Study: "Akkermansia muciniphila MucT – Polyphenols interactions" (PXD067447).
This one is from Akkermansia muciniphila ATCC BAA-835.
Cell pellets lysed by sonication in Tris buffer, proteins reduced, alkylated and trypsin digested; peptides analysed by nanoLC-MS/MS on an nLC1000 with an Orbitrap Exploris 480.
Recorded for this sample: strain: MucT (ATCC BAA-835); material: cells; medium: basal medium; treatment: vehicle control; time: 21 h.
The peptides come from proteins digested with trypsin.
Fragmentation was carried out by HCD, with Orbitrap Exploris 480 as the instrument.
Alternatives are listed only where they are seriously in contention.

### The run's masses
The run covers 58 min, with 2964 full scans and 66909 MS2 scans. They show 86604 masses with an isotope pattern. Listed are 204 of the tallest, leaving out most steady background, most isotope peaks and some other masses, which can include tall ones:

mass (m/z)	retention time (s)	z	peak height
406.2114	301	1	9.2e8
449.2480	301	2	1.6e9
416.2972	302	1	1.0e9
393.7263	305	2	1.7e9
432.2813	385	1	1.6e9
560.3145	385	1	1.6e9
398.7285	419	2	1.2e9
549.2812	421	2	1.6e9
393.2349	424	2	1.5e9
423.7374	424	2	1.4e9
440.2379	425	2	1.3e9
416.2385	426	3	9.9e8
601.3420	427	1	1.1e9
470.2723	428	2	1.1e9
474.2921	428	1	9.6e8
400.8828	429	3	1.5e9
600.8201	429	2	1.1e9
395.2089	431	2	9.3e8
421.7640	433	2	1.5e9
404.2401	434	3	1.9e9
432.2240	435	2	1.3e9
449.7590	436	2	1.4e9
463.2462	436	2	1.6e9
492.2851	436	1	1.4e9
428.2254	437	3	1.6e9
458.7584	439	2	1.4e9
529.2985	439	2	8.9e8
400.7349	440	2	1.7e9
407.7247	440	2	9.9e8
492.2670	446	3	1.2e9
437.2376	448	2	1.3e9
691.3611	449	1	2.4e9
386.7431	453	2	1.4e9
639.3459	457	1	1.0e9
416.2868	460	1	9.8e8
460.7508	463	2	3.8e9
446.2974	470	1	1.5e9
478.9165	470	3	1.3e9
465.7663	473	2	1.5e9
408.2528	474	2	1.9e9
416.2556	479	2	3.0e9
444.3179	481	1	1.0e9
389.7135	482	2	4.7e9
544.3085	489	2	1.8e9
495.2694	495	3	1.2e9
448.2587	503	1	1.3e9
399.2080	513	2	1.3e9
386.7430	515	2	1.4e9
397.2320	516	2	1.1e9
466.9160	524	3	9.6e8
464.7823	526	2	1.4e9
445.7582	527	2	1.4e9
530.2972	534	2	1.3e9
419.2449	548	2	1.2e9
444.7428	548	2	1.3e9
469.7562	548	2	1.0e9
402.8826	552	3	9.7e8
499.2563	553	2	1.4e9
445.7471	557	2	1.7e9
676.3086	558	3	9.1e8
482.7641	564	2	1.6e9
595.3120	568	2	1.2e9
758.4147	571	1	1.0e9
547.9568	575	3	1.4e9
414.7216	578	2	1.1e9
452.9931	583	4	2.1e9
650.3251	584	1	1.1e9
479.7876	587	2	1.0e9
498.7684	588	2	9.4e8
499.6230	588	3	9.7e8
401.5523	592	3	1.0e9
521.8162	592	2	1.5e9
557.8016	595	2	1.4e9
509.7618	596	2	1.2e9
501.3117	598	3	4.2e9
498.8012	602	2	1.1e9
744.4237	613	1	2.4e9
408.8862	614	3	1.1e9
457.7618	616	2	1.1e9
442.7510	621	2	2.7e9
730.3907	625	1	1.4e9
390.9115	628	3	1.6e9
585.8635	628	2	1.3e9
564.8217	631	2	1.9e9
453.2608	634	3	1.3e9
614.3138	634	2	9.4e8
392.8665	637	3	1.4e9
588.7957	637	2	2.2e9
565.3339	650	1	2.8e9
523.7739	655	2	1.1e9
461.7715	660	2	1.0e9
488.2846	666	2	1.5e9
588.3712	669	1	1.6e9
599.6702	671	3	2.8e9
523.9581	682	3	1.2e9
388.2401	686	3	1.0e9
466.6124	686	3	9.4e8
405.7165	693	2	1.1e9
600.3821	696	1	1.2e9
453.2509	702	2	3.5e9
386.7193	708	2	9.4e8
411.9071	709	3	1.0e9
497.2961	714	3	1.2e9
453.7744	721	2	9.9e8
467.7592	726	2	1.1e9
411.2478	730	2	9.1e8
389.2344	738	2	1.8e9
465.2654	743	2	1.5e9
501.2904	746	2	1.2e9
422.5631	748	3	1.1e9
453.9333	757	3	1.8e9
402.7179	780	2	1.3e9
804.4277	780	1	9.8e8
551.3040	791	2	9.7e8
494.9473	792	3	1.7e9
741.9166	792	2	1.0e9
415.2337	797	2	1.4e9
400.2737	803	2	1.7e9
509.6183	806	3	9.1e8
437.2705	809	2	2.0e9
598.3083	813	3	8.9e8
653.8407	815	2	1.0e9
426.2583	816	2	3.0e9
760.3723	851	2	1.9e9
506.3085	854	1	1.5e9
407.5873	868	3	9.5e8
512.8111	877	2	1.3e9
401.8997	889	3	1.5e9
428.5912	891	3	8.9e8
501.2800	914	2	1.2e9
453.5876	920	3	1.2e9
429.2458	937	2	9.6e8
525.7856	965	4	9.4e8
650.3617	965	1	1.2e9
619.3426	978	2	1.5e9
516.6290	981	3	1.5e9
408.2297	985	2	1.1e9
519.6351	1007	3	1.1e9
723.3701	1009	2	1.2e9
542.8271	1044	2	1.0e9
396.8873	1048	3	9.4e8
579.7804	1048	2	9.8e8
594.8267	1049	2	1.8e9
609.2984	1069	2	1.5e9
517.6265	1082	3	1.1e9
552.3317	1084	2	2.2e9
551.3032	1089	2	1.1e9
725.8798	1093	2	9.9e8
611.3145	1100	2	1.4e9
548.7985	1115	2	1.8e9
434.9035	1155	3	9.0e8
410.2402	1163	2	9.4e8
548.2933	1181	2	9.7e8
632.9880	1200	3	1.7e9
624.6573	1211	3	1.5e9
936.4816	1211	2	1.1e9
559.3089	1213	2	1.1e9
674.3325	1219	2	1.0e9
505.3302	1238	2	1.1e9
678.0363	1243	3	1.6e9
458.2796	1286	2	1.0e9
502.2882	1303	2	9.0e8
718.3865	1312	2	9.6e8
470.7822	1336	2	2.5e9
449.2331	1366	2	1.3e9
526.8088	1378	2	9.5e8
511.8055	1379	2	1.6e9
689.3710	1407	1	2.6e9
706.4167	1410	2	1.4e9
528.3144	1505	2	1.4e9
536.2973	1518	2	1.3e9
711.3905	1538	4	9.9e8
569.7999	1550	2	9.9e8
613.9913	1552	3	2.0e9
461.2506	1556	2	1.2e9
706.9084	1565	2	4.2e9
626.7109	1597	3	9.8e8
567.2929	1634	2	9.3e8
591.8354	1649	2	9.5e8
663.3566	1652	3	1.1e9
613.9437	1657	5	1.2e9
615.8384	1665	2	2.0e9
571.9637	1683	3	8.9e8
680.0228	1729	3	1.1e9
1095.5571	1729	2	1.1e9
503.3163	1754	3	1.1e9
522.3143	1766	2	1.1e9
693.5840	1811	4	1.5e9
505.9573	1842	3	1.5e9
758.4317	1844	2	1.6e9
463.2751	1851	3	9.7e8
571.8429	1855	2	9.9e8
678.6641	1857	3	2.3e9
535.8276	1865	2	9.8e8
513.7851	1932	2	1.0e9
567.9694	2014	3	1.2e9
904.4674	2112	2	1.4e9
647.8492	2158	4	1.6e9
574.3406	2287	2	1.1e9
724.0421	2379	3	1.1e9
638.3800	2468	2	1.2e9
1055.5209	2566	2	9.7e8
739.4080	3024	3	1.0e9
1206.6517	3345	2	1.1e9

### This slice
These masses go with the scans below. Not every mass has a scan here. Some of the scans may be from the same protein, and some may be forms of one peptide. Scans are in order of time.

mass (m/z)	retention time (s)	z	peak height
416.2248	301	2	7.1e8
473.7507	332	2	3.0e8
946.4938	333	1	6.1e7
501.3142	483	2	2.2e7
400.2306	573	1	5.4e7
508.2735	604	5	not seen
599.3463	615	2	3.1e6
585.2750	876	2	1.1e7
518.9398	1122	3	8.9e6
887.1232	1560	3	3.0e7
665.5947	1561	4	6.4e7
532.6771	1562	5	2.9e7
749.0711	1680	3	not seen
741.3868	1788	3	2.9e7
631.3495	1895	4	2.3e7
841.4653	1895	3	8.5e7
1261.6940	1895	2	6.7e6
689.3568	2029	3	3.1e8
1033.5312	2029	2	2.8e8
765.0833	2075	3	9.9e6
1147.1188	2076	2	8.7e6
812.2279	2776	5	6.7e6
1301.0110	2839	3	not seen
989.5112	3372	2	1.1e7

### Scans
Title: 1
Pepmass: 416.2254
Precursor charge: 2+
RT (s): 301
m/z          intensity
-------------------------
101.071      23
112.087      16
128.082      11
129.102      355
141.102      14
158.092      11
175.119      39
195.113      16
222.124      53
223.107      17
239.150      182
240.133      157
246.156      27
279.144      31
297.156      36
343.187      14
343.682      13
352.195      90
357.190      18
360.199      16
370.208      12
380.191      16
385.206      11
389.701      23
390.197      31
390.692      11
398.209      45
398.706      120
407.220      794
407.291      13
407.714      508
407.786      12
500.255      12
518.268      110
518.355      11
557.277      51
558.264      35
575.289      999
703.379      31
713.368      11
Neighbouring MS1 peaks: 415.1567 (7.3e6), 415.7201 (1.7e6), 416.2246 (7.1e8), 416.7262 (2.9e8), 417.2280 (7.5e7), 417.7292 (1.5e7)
Peak assignments:
- 175.119: y1 +R
- 246.156: y2 +A
- 360.199: y3 +N
- 518.268: y5 +TG
- 575.289: y6 +G
- 703.379: y7 +K
- 352.195: y7(2+)
- 158.092: y1-NH3
- 500.255: y5-H2O
- 557.277: y6-H2O
- 558.264: y6-NH3
- 279.144: y6-H2O(2+)
- 343.187: y7-H2O(2+)
- 343.682: y7-NH3(2+)
- 239.150: b2-H2O
- 240.133: b2-NH3
- 297.156: b3-NH3
- 101.071: a1
- 407.220: precursor-H2O(2+)
- 407.714: precursor-NH3(2+)
- 112.087: imm R-NH3
Candidates, best first:
- QKGTGNAR (confidence 0.99)
Source protein: Large ribosomal subunit protein uL4 (rplD, B2UMT9)

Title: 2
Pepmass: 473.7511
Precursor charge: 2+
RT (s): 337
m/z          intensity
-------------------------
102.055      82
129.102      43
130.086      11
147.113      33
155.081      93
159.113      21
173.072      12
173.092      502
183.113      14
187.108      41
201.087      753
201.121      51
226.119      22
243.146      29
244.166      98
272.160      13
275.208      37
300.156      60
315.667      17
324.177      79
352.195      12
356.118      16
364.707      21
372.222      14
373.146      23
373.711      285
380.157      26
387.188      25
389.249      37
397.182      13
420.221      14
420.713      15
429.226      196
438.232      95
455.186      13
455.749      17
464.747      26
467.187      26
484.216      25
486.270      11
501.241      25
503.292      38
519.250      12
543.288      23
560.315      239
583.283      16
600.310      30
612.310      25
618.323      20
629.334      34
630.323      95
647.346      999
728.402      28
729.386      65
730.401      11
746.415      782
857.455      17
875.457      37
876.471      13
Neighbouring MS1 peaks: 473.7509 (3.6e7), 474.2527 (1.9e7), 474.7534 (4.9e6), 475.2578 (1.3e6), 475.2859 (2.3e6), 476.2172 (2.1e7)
Peak assignments:
- 147.113: y1 +K
- 275.208: y2 +K
- 389.249: y3 +N
- 503.292: y4 +N
- 560.315: y5 +G
- 647.346: y6 +S
- 324.177: y6(2+)
- 746.415: y7 +V
- 373.711: y7(2+)
- 875.457: y8 +E
- 438.232: y8(2+)
- 201.087: b2 +AE
- 300.156: b3 +V
- 387.188: b4 +S
- 129.102: y1-H2O
- 130.086: y1-NH3
- 372.222: y3-NH3
- 486.270: y4-NH3
- 543.288: y5-NH3
- 629.334: y6-H2O
- 630.323: y6-NH3
- 315.667: y6-NH3(2+)
- 728.402: y7-H2O
- 729.386: y7-NH3
- 364.707: y7-H2O(2+)
- 857.455: y8-H2O
- 429.226: y8-H2O(2+)
- 173.092: a2
- 272.160: a3
- 464.747: precursor-H2O(2+)
- 159.113: VS-CO internal
- 187.108: VS internal
- 243.146: NK internal
- 373.146: SGNN internal
- 102.055: imm E
Candidates, best first:
- AEVSGNNKK (confidence 0.99)
Source protein: Large ribosomal subunit protein uL4 (rplD, B2UMT9)

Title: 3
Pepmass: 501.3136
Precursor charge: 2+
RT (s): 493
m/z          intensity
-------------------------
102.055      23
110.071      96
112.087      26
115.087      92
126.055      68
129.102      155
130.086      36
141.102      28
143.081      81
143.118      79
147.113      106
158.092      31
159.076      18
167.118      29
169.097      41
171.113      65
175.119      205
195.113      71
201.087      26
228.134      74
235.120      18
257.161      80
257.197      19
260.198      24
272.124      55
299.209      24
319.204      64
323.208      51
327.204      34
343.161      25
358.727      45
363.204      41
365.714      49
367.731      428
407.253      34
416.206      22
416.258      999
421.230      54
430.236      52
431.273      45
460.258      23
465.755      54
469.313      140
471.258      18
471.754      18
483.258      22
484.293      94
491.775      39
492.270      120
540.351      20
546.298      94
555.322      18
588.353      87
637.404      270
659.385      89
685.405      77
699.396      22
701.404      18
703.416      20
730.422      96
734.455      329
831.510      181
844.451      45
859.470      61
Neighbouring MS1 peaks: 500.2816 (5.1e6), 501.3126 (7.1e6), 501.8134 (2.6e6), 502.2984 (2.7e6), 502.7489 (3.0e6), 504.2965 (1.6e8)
Peak assignments:
- 147.113: y1 +K
- 469.313: y4 +PPK
- 540.351: y5 +A
- 637.404: y6 +P
- 319.204: y6(2+)
- 734.455: y7 +P
- 367.731: y7(2+)
- 831.510: y8 +P
- 416.258: y8(2+)
- 171.113: b2 +VA
- 129.102: y1-H2O
- 130.086: y1-NH3
- 257.197: y2-H2O
- 143.118: a2
- 141.102: AP-CO internal
- 167.118: PP-CO internal
- 169.097: AP internal
- 195.113: PP internal
- 323.208: PPK internal
- 363.204: APPP internal
- 460.258: PPPAP internal
- 588.353: PPAPPK internal
Candidates, best first:
- VAPPPAPPKK (confidence 0.99)
Source protein: TIGR03790 family protein (Amuc_0199, B2UM94)
Likely co-fragmented peptide: AAEALDKAGR [z=2] - b2 143.081, y1 175.119, b3 272.124, b4 343.161, y4 431.273, y5 546.298, y6 659.385, y7 730.422

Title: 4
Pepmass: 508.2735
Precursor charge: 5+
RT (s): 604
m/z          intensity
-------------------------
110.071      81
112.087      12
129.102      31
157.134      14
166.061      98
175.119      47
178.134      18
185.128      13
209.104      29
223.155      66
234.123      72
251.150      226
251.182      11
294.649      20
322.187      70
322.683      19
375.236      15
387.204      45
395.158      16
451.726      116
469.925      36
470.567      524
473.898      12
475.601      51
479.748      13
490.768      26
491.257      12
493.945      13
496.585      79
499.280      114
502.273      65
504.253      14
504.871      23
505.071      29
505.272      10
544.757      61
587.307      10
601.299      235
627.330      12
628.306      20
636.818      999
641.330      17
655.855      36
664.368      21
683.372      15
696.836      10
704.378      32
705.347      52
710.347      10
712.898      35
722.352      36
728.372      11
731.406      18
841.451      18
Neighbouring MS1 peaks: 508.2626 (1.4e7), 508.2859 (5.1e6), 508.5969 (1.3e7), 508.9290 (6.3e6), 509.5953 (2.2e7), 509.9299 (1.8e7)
Peak assignments: -
Candidates, best first: no peptide assigned

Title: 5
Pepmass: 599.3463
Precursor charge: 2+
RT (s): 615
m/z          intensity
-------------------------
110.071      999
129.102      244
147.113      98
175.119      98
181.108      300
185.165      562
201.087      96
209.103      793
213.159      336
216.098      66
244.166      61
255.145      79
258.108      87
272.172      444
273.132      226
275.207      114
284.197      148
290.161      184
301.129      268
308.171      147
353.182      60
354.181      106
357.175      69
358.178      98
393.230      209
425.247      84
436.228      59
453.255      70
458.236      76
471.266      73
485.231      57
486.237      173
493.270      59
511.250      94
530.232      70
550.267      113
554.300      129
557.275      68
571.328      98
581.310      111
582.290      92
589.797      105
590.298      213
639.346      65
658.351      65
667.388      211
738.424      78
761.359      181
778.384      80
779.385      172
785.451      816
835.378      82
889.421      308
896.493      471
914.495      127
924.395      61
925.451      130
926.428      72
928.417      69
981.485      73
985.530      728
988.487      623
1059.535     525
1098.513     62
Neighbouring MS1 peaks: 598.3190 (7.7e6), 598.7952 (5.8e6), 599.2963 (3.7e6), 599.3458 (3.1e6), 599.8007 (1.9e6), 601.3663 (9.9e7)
Peak assignments:
- 147.113: y1 +K
- 275.207: y2 +K
- 785.451: y7
- 393.230: y7(2+)
- 914.495: y8 +E
- 985.530: y9 +A
- 493.270: y9(2+)
- 213.159: b2 +LV
- 284.197: b3 +A
- 129.102: y1-H2O
- 185.165: a2
- 511.250: PANVE internal
- 639.346: PANVEK internal
Candidates, best first:
- LVAEPANVEKK (confidence 0.99)
Source protein: TIGR03790 family protein (Amuc_0199, B2UM94)
Likely co-fragmented peptide: HAVQCTVGEPR [z=2] - y1 175.119, b2 209.103, y2 272.172, b3 308.171, b4 436.228, y4 458.236, y6 658.351, y7 761.359, y8 889.421, y9 988.487

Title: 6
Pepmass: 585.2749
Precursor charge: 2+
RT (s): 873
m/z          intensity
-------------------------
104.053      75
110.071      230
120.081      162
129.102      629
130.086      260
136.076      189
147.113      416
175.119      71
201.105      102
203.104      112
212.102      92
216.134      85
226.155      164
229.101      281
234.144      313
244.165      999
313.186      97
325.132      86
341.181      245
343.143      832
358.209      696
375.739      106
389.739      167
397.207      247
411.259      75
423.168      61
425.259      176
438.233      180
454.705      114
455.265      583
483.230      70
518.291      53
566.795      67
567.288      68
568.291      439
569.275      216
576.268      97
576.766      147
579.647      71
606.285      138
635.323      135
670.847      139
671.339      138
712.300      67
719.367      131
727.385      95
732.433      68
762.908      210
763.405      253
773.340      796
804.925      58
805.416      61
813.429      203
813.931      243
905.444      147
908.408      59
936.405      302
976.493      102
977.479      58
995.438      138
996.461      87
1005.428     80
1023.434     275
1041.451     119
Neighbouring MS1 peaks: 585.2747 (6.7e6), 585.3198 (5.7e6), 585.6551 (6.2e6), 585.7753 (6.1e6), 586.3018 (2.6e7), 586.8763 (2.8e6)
Peak assignments:
- 147.113: y1 +K
- 234.144: y2 +S
- 397.207: y3 +Y
- 712.300: y6 +PCD
- 483.230: y8(2+) +PR
- 773.340: b7
- 936.405: b8 +Y
- 1023.434: b9 +S
- 129.102: y1-H2O
- 130.086: y1-NH3
- 216.134: y2-H2O
- 1005.428: b9-H2O
- 908.408: a8
- 995.438: a9
- 576.268: precursor-H2O(2+)
- 576.766: precursor-NH3(2+)
- 120.081: imm F
- 136.076: imm Y
Candidates, best first:
- FGPRPCDYSK (confidence 0.99)
Source protein: Large ribosomal subunit protein uL4 (rplD, B2UMT9)

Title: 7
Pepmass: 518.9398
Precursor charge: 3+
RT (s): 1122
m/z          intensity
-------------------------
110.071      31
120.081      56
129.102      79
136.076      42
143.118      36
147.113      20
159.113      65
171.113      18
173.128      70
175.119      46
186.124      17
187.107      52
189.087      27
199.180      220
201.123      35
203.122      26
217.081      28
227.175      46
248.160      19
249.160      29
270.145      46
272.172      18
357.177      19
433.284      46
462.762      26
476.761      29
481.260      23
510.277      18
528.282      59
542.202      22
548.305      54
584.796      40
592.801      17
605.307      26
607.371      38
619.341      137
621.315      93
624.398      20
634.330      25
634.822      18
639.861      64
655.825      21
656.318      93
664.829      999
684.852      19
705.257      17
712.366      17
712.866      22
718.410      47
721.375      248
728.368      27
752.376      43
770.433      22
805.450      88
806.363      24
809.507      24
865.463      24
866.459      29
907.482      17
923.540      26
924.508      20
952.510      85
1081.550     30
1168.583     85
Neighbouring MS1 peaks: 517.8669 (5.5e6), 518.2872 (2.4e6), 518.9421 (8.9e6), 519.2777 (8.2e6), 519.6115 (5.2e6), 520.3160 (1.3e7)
Peak assignments:
- 147.113: y1 +K
- 248.160: y2 +T
- 548.305: y5 +DGK
- 619.341: y6 +A
- 718.410: y7 +V
- 805.450: y8 +S
- 952.510: y9 +F
- 476.761: y9(2+)
- 1081.550: y10 +E
- 1168.583: y11 +S
- 584.796: y11(2+)
- 634.330: y12(2+) +V
- 684.852: y13(2+) +T
- 728.368: y14(2+) +S
- 187.107: b2 +VS
- 129.102: y1-H2O
- 270.145: b3-H2O
- 159.113: a2
- 120.081: imm F
Candidates, best first:
- VSTVSEFSVADGKTK (confidence 0.99)
Source protein: Large ribosomal subunit protein uL4 (rplD, B2UMT9)

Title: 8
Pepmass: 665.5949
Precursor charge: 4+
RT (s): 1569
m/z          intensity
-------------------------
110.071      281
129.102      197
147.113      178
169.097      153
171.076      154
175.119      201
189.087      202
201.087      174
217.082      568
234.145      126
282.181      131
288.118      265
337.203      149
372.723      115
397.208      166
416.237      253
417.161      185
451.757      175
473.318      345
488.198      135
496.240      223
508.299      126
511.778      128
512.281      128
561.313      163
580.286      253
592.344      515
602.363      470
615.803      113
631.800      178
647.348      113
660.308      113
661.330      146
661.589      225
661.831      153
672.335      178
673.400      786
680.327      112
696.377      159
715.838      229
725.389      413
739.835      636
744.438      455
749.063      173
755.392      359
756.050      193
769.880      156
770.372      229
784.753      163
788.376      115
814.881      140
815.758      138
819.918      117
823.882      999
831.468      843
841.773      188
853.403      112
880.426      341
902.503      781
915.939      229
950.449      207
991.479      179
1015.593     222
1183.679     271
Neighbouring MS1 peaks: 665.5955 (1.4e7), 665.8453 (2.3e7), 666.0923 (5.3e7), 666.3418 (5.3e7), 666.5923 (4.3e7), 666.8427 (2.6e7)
Compared with scan 6, this peptide measures about 1489.82 Da heavier. Recurring here: scan 6's y1, y2 and y3.
Peak assignments:
- 147.113: y1 +K
- 234.145: y2 +S
- 397.208: y3 +Y
- 769.880: y15(2+)
- 511.778: b9(2+)
- 561.313: b10(2+) +V
- 696.377: b14(2+)
- 129.102: y1-H2O
- 647.348: b6-H2O
- 661.330: precursor-NH3(4+)
- 110.071: imm H
- 512.281: b9(2+) M+1
Candidates, best first:
- HGDKRAPIFVGGGVVFGPRPCDYSK (confidence 0.90)
Source protein: Large ribosomal subunit protein uL4 (rplD, B2UMT9)

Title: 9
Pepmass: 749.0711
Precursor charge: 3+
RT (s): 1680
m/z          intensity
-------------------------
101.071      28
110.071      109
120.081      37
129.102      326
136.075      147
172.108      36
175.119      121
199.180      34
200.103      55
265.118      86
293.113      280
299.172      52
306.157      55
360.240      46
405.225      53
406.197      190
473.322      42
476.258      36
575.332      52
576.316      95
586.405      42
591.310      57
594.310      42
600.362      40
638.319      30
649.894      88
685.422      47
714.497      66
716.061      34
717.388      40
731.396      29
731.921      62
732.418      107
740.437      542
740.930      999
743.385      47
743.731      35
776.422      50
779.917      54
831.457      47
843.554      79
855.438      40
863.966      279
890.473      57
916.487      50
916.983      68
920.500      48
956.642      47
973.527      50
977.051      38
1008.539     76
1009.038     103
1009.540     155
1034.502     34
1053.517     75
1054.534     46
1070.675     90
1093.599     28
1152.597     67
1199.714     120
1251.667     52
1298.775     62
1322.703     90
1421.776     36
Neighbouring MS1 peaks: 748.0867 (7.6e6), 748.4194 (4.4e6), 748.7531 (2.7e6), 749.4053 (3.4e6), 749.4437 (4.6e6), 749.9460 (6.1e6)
Peak assignments:
- 175.119: y1 +R
- 591.310: y5
- 776.422: y7 +GK
- 890.473: y8 +N
- 1053.517: y9 +Y
- 1152.597: y10 +V
- 1251.667: y11 +V
- 1322.703: y12 +A
- 1421.776: y13 +V
- 779.917: y14(2+) +H
- 863.966: y16(2+) +PA
- 920.500: y17(2+) +L
- 977.051: y18(2+) +L
- 293.113: b2 +YE
- 406.197: b3 +L
- 1093.599: b10
- 855.438: y16-NH3(2+)
- 265.118: a2
- 743.385: precursor-NH3(3+)
- 306.157: PAH internal
- 405.225: PAHV internal
- 476.258: PAHVA internal
- 575.332: PAHVAV internal
- 110.071: imm H
- 136.075: imm Y
Candidates, best first:
- YELLPAHVAVVYNGKSELSR (confidence 0.99)
Source protein: TIGR03790 family protein (Amuc_0199, B2UM94)

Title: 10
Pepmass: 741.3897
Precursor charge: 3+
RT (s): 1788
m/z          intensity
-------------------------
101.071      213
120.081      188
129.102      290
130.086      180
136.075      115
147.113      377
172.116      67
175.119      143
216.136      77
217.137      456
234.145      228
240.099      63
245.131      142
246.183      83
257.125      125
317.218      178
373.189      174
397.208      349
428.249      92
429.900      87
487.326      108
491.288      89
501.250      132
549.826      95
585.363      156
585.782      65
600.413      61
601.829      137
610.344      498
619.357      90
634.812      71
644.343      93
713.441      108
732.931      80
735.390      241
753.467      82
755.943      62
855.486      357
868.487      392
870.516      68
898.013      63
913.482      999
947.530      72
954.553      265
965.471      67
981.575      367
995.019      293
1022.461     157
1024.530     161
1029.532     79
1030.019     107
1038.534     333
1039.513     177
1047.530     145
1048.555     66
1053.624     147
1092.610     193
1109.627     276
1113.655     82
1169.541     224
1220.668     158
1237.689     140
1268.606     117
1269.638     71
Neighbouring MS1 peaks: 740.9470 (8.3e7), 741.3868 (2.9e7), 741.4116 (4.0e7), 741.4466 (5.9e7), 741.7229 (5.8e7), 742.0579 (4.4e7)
Relative to scan 8, the neutral mass is about 437.20 Da lighter. Shared peaks include that scan's y1, y2 and y3.
Peak assignments:
- 147.113: y1 +K
- 234.145: y2 +S
- 397.208: y3 +Y
- 1022.461: y9
- 1169.541: y10 +F
- 1268.606: y11 +V
- 634.812: y11(2+)
- 855.486: b9
- 428.249: b9(2+)
- 954.553: b10 +V
- 1053.624: b11 +V
- 755.943: b15(2+)
- 913.482: b18(2+) +PCD
- 995.019: b19(2+) +Y
- 1038.534: b20(2+) +S
- 129.102: y1-H2O
- 130.086: y1-NH3
- 216.136: y2-H2O
- 1024.530: y20-H2O(2+)
- 1029.532: b20-H2O(2+)
- 1030.019: b20-NH3(2+)
- 735.390: precursor-H2O(3+)
- 120.081: imm F
- 136.075: imm Y
Candidates, best first:
- RAPIFVGGGVVFGPRPCDYSK (confidence 0.90)
Source protein: Large ribosomal subunit protein uL4 (rplD, B2UMT9)

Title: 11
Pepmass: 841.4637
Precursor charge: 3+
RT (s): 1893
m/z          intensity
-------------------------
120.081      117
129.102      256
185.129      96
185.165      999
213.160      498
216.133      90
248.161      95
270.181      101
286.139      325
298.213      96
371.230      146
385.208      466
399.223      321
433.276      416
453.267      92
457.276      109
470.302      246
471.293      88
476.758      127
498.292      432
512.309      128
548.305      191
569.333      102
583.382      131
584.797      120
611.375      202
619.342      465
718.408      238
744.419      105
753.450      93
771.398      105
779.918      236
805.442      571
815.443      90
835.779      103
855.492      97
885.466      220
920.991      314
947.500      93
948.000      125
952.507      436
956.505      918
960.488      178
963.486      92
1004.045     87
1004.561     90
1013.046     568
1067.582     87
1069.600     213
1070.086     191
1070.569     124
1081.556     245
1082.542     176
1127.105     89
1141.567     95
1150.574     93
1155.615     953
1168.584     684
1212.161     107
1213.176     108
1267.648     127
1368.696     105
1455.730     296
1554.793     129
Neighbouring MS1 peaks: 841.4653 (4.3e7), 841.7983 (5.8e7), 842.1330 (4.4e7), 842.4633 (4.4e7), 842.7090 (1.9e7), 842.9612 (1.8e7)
Relative to scan 7, this peptide measures about 967.57 Da heavier. Recurring here: that scan's y6, y7, y8, y9, y9(2+), y10, y11 and y11(2+). Moved by the same mass, divided by the ion's charge: scan 7's y14(2+) to 1212.161 (y24(2+) here).
Peak assignments:
- 248.161: y2 +TK
- 433.276: y4 +GK
- 548.305: y5 +D
- 619.342: y6 +A
- 718.408: y7 +V
- 805.442: y8 +S
- 952.507: y9 +F
- 476.758: y9(2+)
- 1081.556: y10 +E
- 1168.584: y11 +S
- 584.797: y11(2+)
- 1267.648: y12 +V
- 1368.696: y13 +T
- 1455.730: y14 +S
- 1554.793: y15 +V
- 885.466: y17(2+) +SK
- 920.991: y18(2+) +A
- 956.505: y19(2+) +A
- 1013.046: y20(2+) +I
- 1069.600: y21(2+) +L
- 1127.105: y22(2+) +D
- 1155.615: y23(2+) +G
- 1212.161: y24(2+) +L
- 213.160: b2 +VL
- 270.181: b3 +G
- 385.208: b4 +D
- 498.292: b5 +L
- 611.375: b6 +I
- 753.450: b8 +AA
- 129.102: y1-H2O
- 1150.574: y11-H2O
- 947.500: y19-H2O(2+)
- 948.000: y19-NH3(2+)
- 1004.045: y20-H2O(2+)
- 569.333: b12-NH3(2+)
- 185.165: a2
- 583.382: a6
- 835.779: precursor-NH3(3+)
- 185.129: IA internal
- 216.133: SK internal
- 286.139: LGD internal
- 298.213: LIA internal
- 399.223: LGDL internal
- 120.081: imm F
Candidates, best first:
- VLGDLIAASKVSTVSEFSVADGKTK (confidence 0.99)
Source protein: Large ribosomal subunit protein uL4 (rplD, B2UMT9)

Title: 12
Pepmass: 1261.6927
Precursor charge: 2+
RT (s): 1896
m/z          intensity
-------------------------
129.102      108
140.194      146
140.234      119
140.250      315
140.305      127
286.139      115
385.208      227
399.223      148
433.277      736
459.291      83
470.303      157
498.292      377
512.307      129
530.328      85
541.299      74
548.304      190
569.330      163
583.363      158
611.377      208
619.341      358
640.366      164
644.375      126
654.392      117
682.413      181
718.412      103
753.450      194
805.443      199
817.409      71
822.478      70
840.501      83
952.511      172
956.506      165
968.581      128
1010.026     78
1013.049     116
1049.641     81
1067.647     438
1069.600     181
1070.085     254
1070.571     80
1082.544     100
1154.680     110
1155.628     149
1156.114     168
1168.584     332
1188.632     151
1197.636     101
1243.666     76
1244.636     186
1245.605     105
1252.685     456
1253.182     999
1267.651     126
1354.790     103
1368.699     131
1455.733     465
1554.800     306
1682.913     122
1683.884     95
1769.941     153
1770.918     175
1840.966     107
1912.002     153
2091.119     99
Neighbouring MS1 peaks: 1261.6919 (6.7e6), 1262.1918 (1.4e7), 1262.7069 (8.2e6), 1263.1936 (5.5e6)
Same neutral mass as scan 11, at another charge and at about the same time. The peaks in common include scan 11's y9, y11, y12, y13, y14, y15, y19(2+) and y20(2+).
Peak assignments:
- 433.277: y4
- 548.304: y5 +D
- 619.341: y6 +A
- 718.412: y7 +V
- 805.443: y8 +S
- 952.511: y9 +F
- 1168.584: y11 +SE
- 1267.651: y12 +V
- 1368.699: y13 +T
- 1455.733: y14 +S
- 1554.800: y15 +V
- 1682.913: y16 +K
- 1769.941: y17 +S
- 1840.966: y18 +A
- 1912.002: y19 +A
- 956.506: y19(2+)
- 1013.049: y20(2+) +I
- 385.208: b4
- 498.292: b5 +L
- 611.377: b6 +I
- 682.413: b7 +A
- 753.450: b8 +A
- 968.581: b10 +SK
- 1067.647: b11 +V
- 1154.680: b12 +S
- 1354.790: b14 +TV
- 1188.632: b24(2+)
- 129.102: y1-H2O
- 822.478: b9-H2O
- 1049.641: b11-H2O
- 569.330: b12-NH3(2+)
- 1252.685: precursor-H2O(2+)
- 1253.182: precursor-NH3(2+)
- 286.139: LGD internal
- 399.223: LGDL internal
Candidates, best first:
- VLGDLIAASKVSTVSEFSVADGKTK (confidence 0.99)
Source protein: Large ribosomal subunit protein uL4 (rplD, B2UMT9)

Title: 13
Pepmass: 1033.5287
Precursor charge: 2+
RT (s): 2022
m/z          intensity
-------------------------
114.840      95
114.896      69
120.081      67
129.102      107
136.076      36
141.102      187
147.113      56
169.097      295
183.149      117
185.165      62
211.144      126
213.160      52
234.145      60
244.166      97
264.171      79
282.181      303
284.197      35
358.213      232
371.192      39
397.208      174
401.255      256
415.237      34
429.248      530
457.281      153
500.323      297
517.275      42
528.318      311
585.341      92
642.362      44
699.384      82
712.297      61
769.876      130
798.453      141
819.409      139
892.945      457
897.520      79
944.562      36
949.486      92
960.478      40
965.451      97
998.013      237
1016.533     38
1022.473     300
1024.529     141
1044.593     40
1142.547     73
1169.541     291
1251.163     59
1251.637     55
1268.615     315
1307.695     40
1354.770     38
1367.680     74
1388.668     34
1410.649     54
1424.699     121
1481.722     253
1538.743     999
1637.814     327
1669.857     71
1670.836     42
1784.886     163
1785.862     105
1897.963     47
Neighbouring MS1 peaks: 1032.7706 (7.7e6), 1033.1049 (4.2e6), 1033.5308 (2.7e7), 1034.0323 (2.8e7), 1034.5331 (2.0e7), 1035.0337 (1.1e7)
Compared with scan 10, the neutral mass is about 156.10 Da lighter. The peaks in common include that scan's y1, y2, y3, y9, y10 and y11. Shifted by that mass, divided by the ion's charge: scan 10's b9 to 699.384 (b8 here), b10 to 798.453 (b9 here), b11 to 897.520 (b10 here), b20(2+) to 960.478 (b19(2+) here).
Peak assignments:
- 147.113: y1 +K
- 234.145: y2 +S
- 397.208: y3 +Y
- 712.297: y6 +PCD
- 965.451: y8 +PR
- 1022.473: y9 +G
- 1169.541: y10 +F
- 1268.615: y11 +V
- 1367.680: y12 +V
- 1424.699: y13 +G
- 1481.722: y14 +G
- 1538.743: y15 +G
- 769.876: y15(2+)
- 1637.814: y16 +V
- 819.409: y16(2+)
- 1784.886: y17 +F
- 892.945: y17(2+)
- 1897.963: y18 +I
- 949.486: y18(2+)
- 998.013: y19(2+) +P
- 169.097: b2 +AP
- 282.181: b3 +I
- 429.248: b4 +F
- 528.318: b5 +V
- 585.341: b6 +G
- 642.362: b7 +G
- 699.384: b8 +G
- 798.453: b9 +V
- 897.520: b10 +V
- 1044.593: b11 +F
- 1354.770: b14 +GPR
- 1669.857: b17 +PCD
- 960.478: b19(2+) +YS
- 129.102: y1-H2O
- 264.171: b3-H2O
- 141.102: a2
- 401.255: a4
- 500.323: a5
- 1024.529: precursor-H2O(2+)
- 183.149: PI-CO internal
- 211.144: PI internal
- 358.213: PIF internal
- 457.281: PIFV internal
- 120.081: imm F
- 136.076: imm Y
Candidates, best first:
- APIFVGGGVVFGPRPCDYSK (confidence 0.99)
Source protein: Large ribosomal subunit protein uL4 (rplD, B2UMT9)

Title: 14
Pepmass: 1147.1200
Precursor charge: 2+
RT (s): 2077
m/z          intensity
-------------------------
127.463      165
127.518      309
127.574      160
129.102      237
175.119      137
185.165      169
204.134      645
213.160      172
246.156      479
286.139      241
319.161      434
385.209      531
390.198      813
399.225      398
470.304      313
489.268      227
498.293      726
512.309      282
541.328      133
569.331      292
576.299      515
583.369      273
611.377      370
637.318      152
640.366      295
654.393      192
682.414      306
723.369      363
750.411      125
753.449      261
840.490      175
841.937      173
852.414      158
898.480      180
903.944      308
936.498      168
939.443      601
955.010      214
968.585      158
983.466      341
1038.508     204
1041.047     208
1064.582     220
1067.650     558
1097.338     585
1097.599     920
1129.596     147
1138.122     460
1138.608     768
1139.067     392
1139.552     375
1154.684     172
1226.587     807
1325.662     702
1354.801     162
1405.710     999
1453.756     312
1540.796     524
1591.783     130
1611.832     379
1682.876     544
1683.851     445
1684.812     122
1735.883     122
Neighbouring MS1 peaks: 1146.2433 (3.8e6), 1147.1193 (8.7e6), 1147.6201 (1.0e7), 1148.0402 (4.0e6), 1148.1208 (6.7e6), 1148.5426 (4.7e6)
Compared with scan 11, this peptide measures about 229.14 Da lighter. Shared peaks include scan 11's b2, b4, b5, b6 and b8. Moved by the same mass: that scan's y4 to 204.134 (y2 here), y5 to 319.161 (y3 here), y6 to 390.198 (y4 here), y7 to 489.268 (y5 here), y8 to 576.299 (y6 here).
Peak assignments:
- 204.134: y2 +GK
- 319.161: y3 +D
- 390.198: y4 +A
- 489.268: y5 +V
- 576.299: y6 +S
- 723.369: y7 +F
- 852.414: y8 +E
- 939.443: y9 +S
- 1038.508: y10 +V
- 1139.552: y11 +T
- 1226.587: y12 +S
- 1325.662: y13 +V
- 1453.756: y14 +K
- 1540.796: y15 +S
- 1611.832: y16 +A
- 1682.876: y17 +A
- 841.937: y17(2+)
- 898.480: y18(2+) +I
- 955.010: y19(2+) +L
- 1041.047: y21(2+) +GD
- 1097.599: y22(2+) +L
- 213.160: b2 +VL
- 385.209: b4 +GD
- 498.293: b5 +L
- 611.377: b6 +I
- 682.414: b7 +A
- 753.449: b8 +A
- 840.490: b9 +S
- 968.585: b10 +K
- 1067.650: b11 +V
- 1154.684: b12 +S
- 1354.801: b14 +TV
- 129.102: y1-H2O
- 569.331: b12-NH3(2+)
- 185.165: a2
- 1138.122: precursor-H2O(2+)
- 1138.608: precursor-NH3(2+)
- 286.139: LGD internal
- 399.225: LGDL internal
Candidates, best first:
- VLGDLIAASKVSTVSEFSVADGK (confidence 0.99)
Source protein: Large ribosomal subunit protein uL4 (rplD, B2UMT9)

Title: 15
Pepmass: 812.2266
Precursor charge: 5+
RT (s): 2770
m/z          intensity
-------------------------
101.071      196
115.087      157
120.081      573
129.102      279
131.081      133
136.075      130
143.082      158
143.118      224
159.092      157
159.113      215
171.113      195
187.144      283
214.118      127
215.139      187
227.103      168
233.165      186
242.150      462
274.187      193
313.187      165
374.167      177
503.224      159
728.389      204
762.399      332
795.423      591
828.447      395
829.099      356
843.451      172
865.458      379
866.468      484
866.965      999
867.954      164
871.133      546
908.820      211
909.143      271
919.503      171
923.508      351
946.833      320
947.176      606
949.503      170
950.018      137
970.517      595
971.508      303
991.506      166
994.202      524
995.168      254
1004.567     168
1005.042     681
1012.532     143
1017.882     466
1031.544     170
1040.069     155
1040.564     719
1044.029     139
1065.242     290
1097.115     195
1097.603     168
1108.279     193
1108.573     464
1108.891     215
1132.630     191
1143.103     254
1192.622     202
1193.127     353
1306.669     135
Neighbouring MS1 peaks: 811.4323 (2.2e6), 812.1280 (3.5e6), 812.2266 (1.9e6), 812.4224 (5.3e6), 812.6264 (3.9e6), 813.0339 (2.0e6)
Peak assignments:
- 728.389: y12(2+)
- 949.503: y17(2+)
- 1143.103: y21(2+)
- 762.399: y21(3+)
- 1192.622: y22(2+) +V
- 795.423: y22(3+)
- 828.447: y23(3+) +V
- 871.133: y24(3+) +Q
- 908.820: y25(3+) +I
- 946.833: y26(3+) +N
- 970.517: y27(3+) +A
- 994.202: y28(3+) +A
- 1017.882: y29(3+) +A
- 1065.242: y31(3+) +AA
- 374.167: b4
- 1005.042: y18-NH3(2+)
- 503.224: b5-H2O
- 131.081: a2
- 214.118: AAA internal
- 101.071: imm Q
- 120.081: imm F
- 136.075: imm Y
- 947.176: y26(3+) M+1
- 1193.127: y22(2+) M+1
Candidates, best first:
- SANTFTLEAAAAANIQVVGSDKGSQAVHDLIVAYQANRR (confidence 0.90)
Source protein: Large ribosomal subunit protein uL4 (rplD, B2UMT9)

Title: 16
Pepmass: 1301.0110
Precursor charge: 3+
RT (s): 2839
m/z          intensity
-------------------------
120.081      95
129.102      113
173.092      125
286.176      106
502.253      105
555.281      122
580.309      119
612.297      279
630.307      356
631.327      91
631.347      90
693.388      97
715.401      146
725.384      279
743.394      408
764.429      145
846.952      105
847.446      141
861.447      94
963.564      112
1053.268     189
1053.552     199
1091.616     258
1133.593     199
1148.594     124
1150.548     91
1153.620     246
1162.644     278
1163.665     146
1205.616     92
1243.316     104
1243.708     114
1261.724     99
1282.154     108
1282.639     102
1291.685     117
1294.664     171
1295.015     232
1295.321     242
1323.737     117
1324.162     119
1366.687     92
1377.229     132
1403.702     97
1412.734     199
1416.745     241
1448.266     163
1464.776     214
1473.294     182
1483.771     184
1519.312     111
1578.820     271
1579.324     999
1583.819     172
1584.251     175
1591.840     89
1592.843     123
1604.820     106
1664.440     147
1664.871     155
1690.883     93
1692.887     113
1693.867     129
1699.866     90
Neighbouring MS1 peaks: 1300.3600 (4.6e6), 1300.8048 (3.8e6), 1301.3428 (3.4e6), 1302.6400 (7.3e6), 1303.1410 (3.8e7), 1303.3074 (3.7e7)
Peak assignments:
- 1162.644: y10
- 1377.229: y26(2+)
- 1412.734: y27(2+) +A
- 1448.266: y28(2+) +A
- 1483.771: y29(2+) +A
- 1519.312: y30(2+) +A
- 1583.819: y31(2+) +E
- 1690.883: y33(2+) +TL
- 1282.639: y11-NH3
- 1295.015: precursor-H2O(3+)
- 1295.321: precursor-NH3(3+)
- 120.081: imm F
Candidates, best first:
- SANTFTLEAAAAANIQVVGSDKGSQAVHDLIVAYQANR (confidence 0.60)
Source protein: Large ribosomal subunit protein uL4 (rplD, B2UMT9), if the peptide is right
Likely co-fragmented peptide: TALTDAGLPDIGEHLVGQTAFVTGASDVAGAAKAINTFAK [z=3] - b2 173.092, b3 286.176, b5 502.253, y5 580.309, b7 630.307, b8 743.394, y7 764.429, y9 963.564, y13 1261.724, y17 1591.840

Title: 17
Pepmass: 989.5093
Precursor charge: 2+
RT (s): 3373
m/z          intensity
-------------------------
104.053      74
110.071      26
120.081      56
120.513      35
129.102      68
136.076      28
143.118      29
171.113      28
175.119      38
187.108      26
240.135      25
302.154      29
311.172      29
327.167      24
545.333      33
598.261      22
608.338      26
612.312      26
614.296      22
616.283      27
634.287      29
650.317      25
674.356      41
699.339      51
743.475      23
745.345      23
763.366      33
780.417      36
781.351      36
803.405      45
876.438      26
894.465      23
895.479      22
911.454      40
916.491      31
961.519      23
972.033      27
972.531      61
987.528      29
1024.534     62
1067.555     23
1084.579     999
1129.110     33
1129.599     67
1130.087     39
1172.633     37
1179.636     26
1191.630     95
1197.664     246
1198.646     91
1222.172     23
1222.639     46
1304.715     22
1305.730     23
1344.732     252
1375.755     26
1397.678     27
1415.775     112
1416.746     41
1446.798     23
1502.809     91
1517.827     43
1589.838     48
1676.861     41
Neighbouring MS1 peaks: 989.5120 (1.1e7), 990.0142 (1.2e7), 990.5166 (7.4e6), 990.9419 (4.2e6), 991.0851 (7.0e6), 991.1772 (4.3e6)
Peak assignments:
- 175.119: y1 +R
- 674.356: y5
- 803.405: y6 +E
- 916.491: y7 +L
- 987.528: y8 +A
- 1084.579: y9 +P
- 1197.664: y10 +L
- 1344.732: y11 +F
- 1415.775: y12 +A
- 1502.809: y13 +S
- 1589.838: y14 +S
- 1676.861: y15 +S
- 171.113: b2 +GL
- 302.154: b3 +M
- 634.287: b7
- 781.351: b8 +F
- 1067.555: y9-NH3
- 616.283: b7-H2O
- 876.438: b9-H2O
- 143.118: a2
- 104.053: imm M
- 120.081: imm F
Candidates, best first:
- GLMSSSAFLPALEEWLAR (confidence 0.99)
Source protein: TIGR03790 family protein (Amuc_0199, B2UM94)

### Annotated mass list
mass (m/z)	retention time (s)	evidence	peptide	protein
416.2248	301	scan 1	QKGTGNAR	rplD
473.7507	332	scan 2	AEVSGNNKK	rplD
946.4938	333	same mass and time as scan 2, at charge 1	AEVSGNNKK	rplD
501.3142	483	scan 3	VAPPPAPPKK	TIGR03790 family protein (B2UM94)
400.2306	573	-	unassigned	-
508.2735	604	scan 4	unassigned	-
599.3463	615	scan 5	LVAEPANVEKK	TIGR03790 family protein (B2UM94)
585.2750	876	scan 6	FGPRPCDYSK	rplD
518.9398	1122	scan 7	VSTVSEFSVADGKTK	rplD
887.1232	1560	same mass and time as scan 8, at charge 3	HGDKRAPIFVGGGVVFGPRPCDYSK	rplD
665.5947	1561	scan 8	HGDKRAPIFVGGGVVFGPRPCDYSK	rplD
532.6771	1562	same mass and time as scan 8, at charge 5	HGDKRAPIFVGGGVVFGPRPCDYSK	rplD
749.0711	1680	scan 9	YELLPAHVAVVYNGKSELSR	TIGR03790 family protein (B2UM94)
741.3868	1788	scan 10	RAPIFVGGGVVFGPRPCDYSK	rplD
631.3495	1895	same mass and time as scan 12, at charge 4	VLGDLIAASKVSTVSEFSVADGKTK	rplD
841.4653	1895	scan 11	VLGDLIAASKVSTVSEFSVADGKTK	rplD
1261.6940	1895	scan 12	VLGDLIAASKVSTVSEFSVADGKTK	rplD
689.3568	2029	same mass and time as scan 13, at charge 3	APIFVGGGVVFGPRPCDYSK	rplD
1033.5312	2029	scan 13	APIFVGGGVVFGPRPCDYSK	rplD
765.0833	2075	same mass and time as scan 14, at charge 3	VLGDLIAASKVSTVSEFSVADGK	rplD
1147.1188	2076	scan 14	VLGDLIAASKVSTVSEFSVADGK	rplD
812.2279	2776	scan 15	SANTFTLEAAAAANIQVVGSDKGSQAVHDLIVAYQANRR	rplD
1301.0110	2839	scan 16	SANTFTLEAAAAANIQVVGSDKGSQAVHDLIVAYQANR (uncertain)	rplD, if the peptide is right
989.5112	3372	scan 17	GLMSSSAFLPALEEWLAR	TIGR03790 family protein (B2UM94)

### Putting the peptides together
- Scans 1, 2, 6, 7, 8, 10, 11, 12, 13, 14 and 15: 10 peptides of Large ribosomal subunit protein uL4 (rplD, B2UMT9). These scans cover residues 2-40, 50-58, 62-94 and 108-132 of its 202 residues. Scan 16 may belong here too.
- Scans 3, 5, 9 and 17: 4 peptides of TIGR03790 family protein (Amuc_0199, B2UM94). These scans cover residues 22-41, 196-206 and 485-512 of its 512 residues.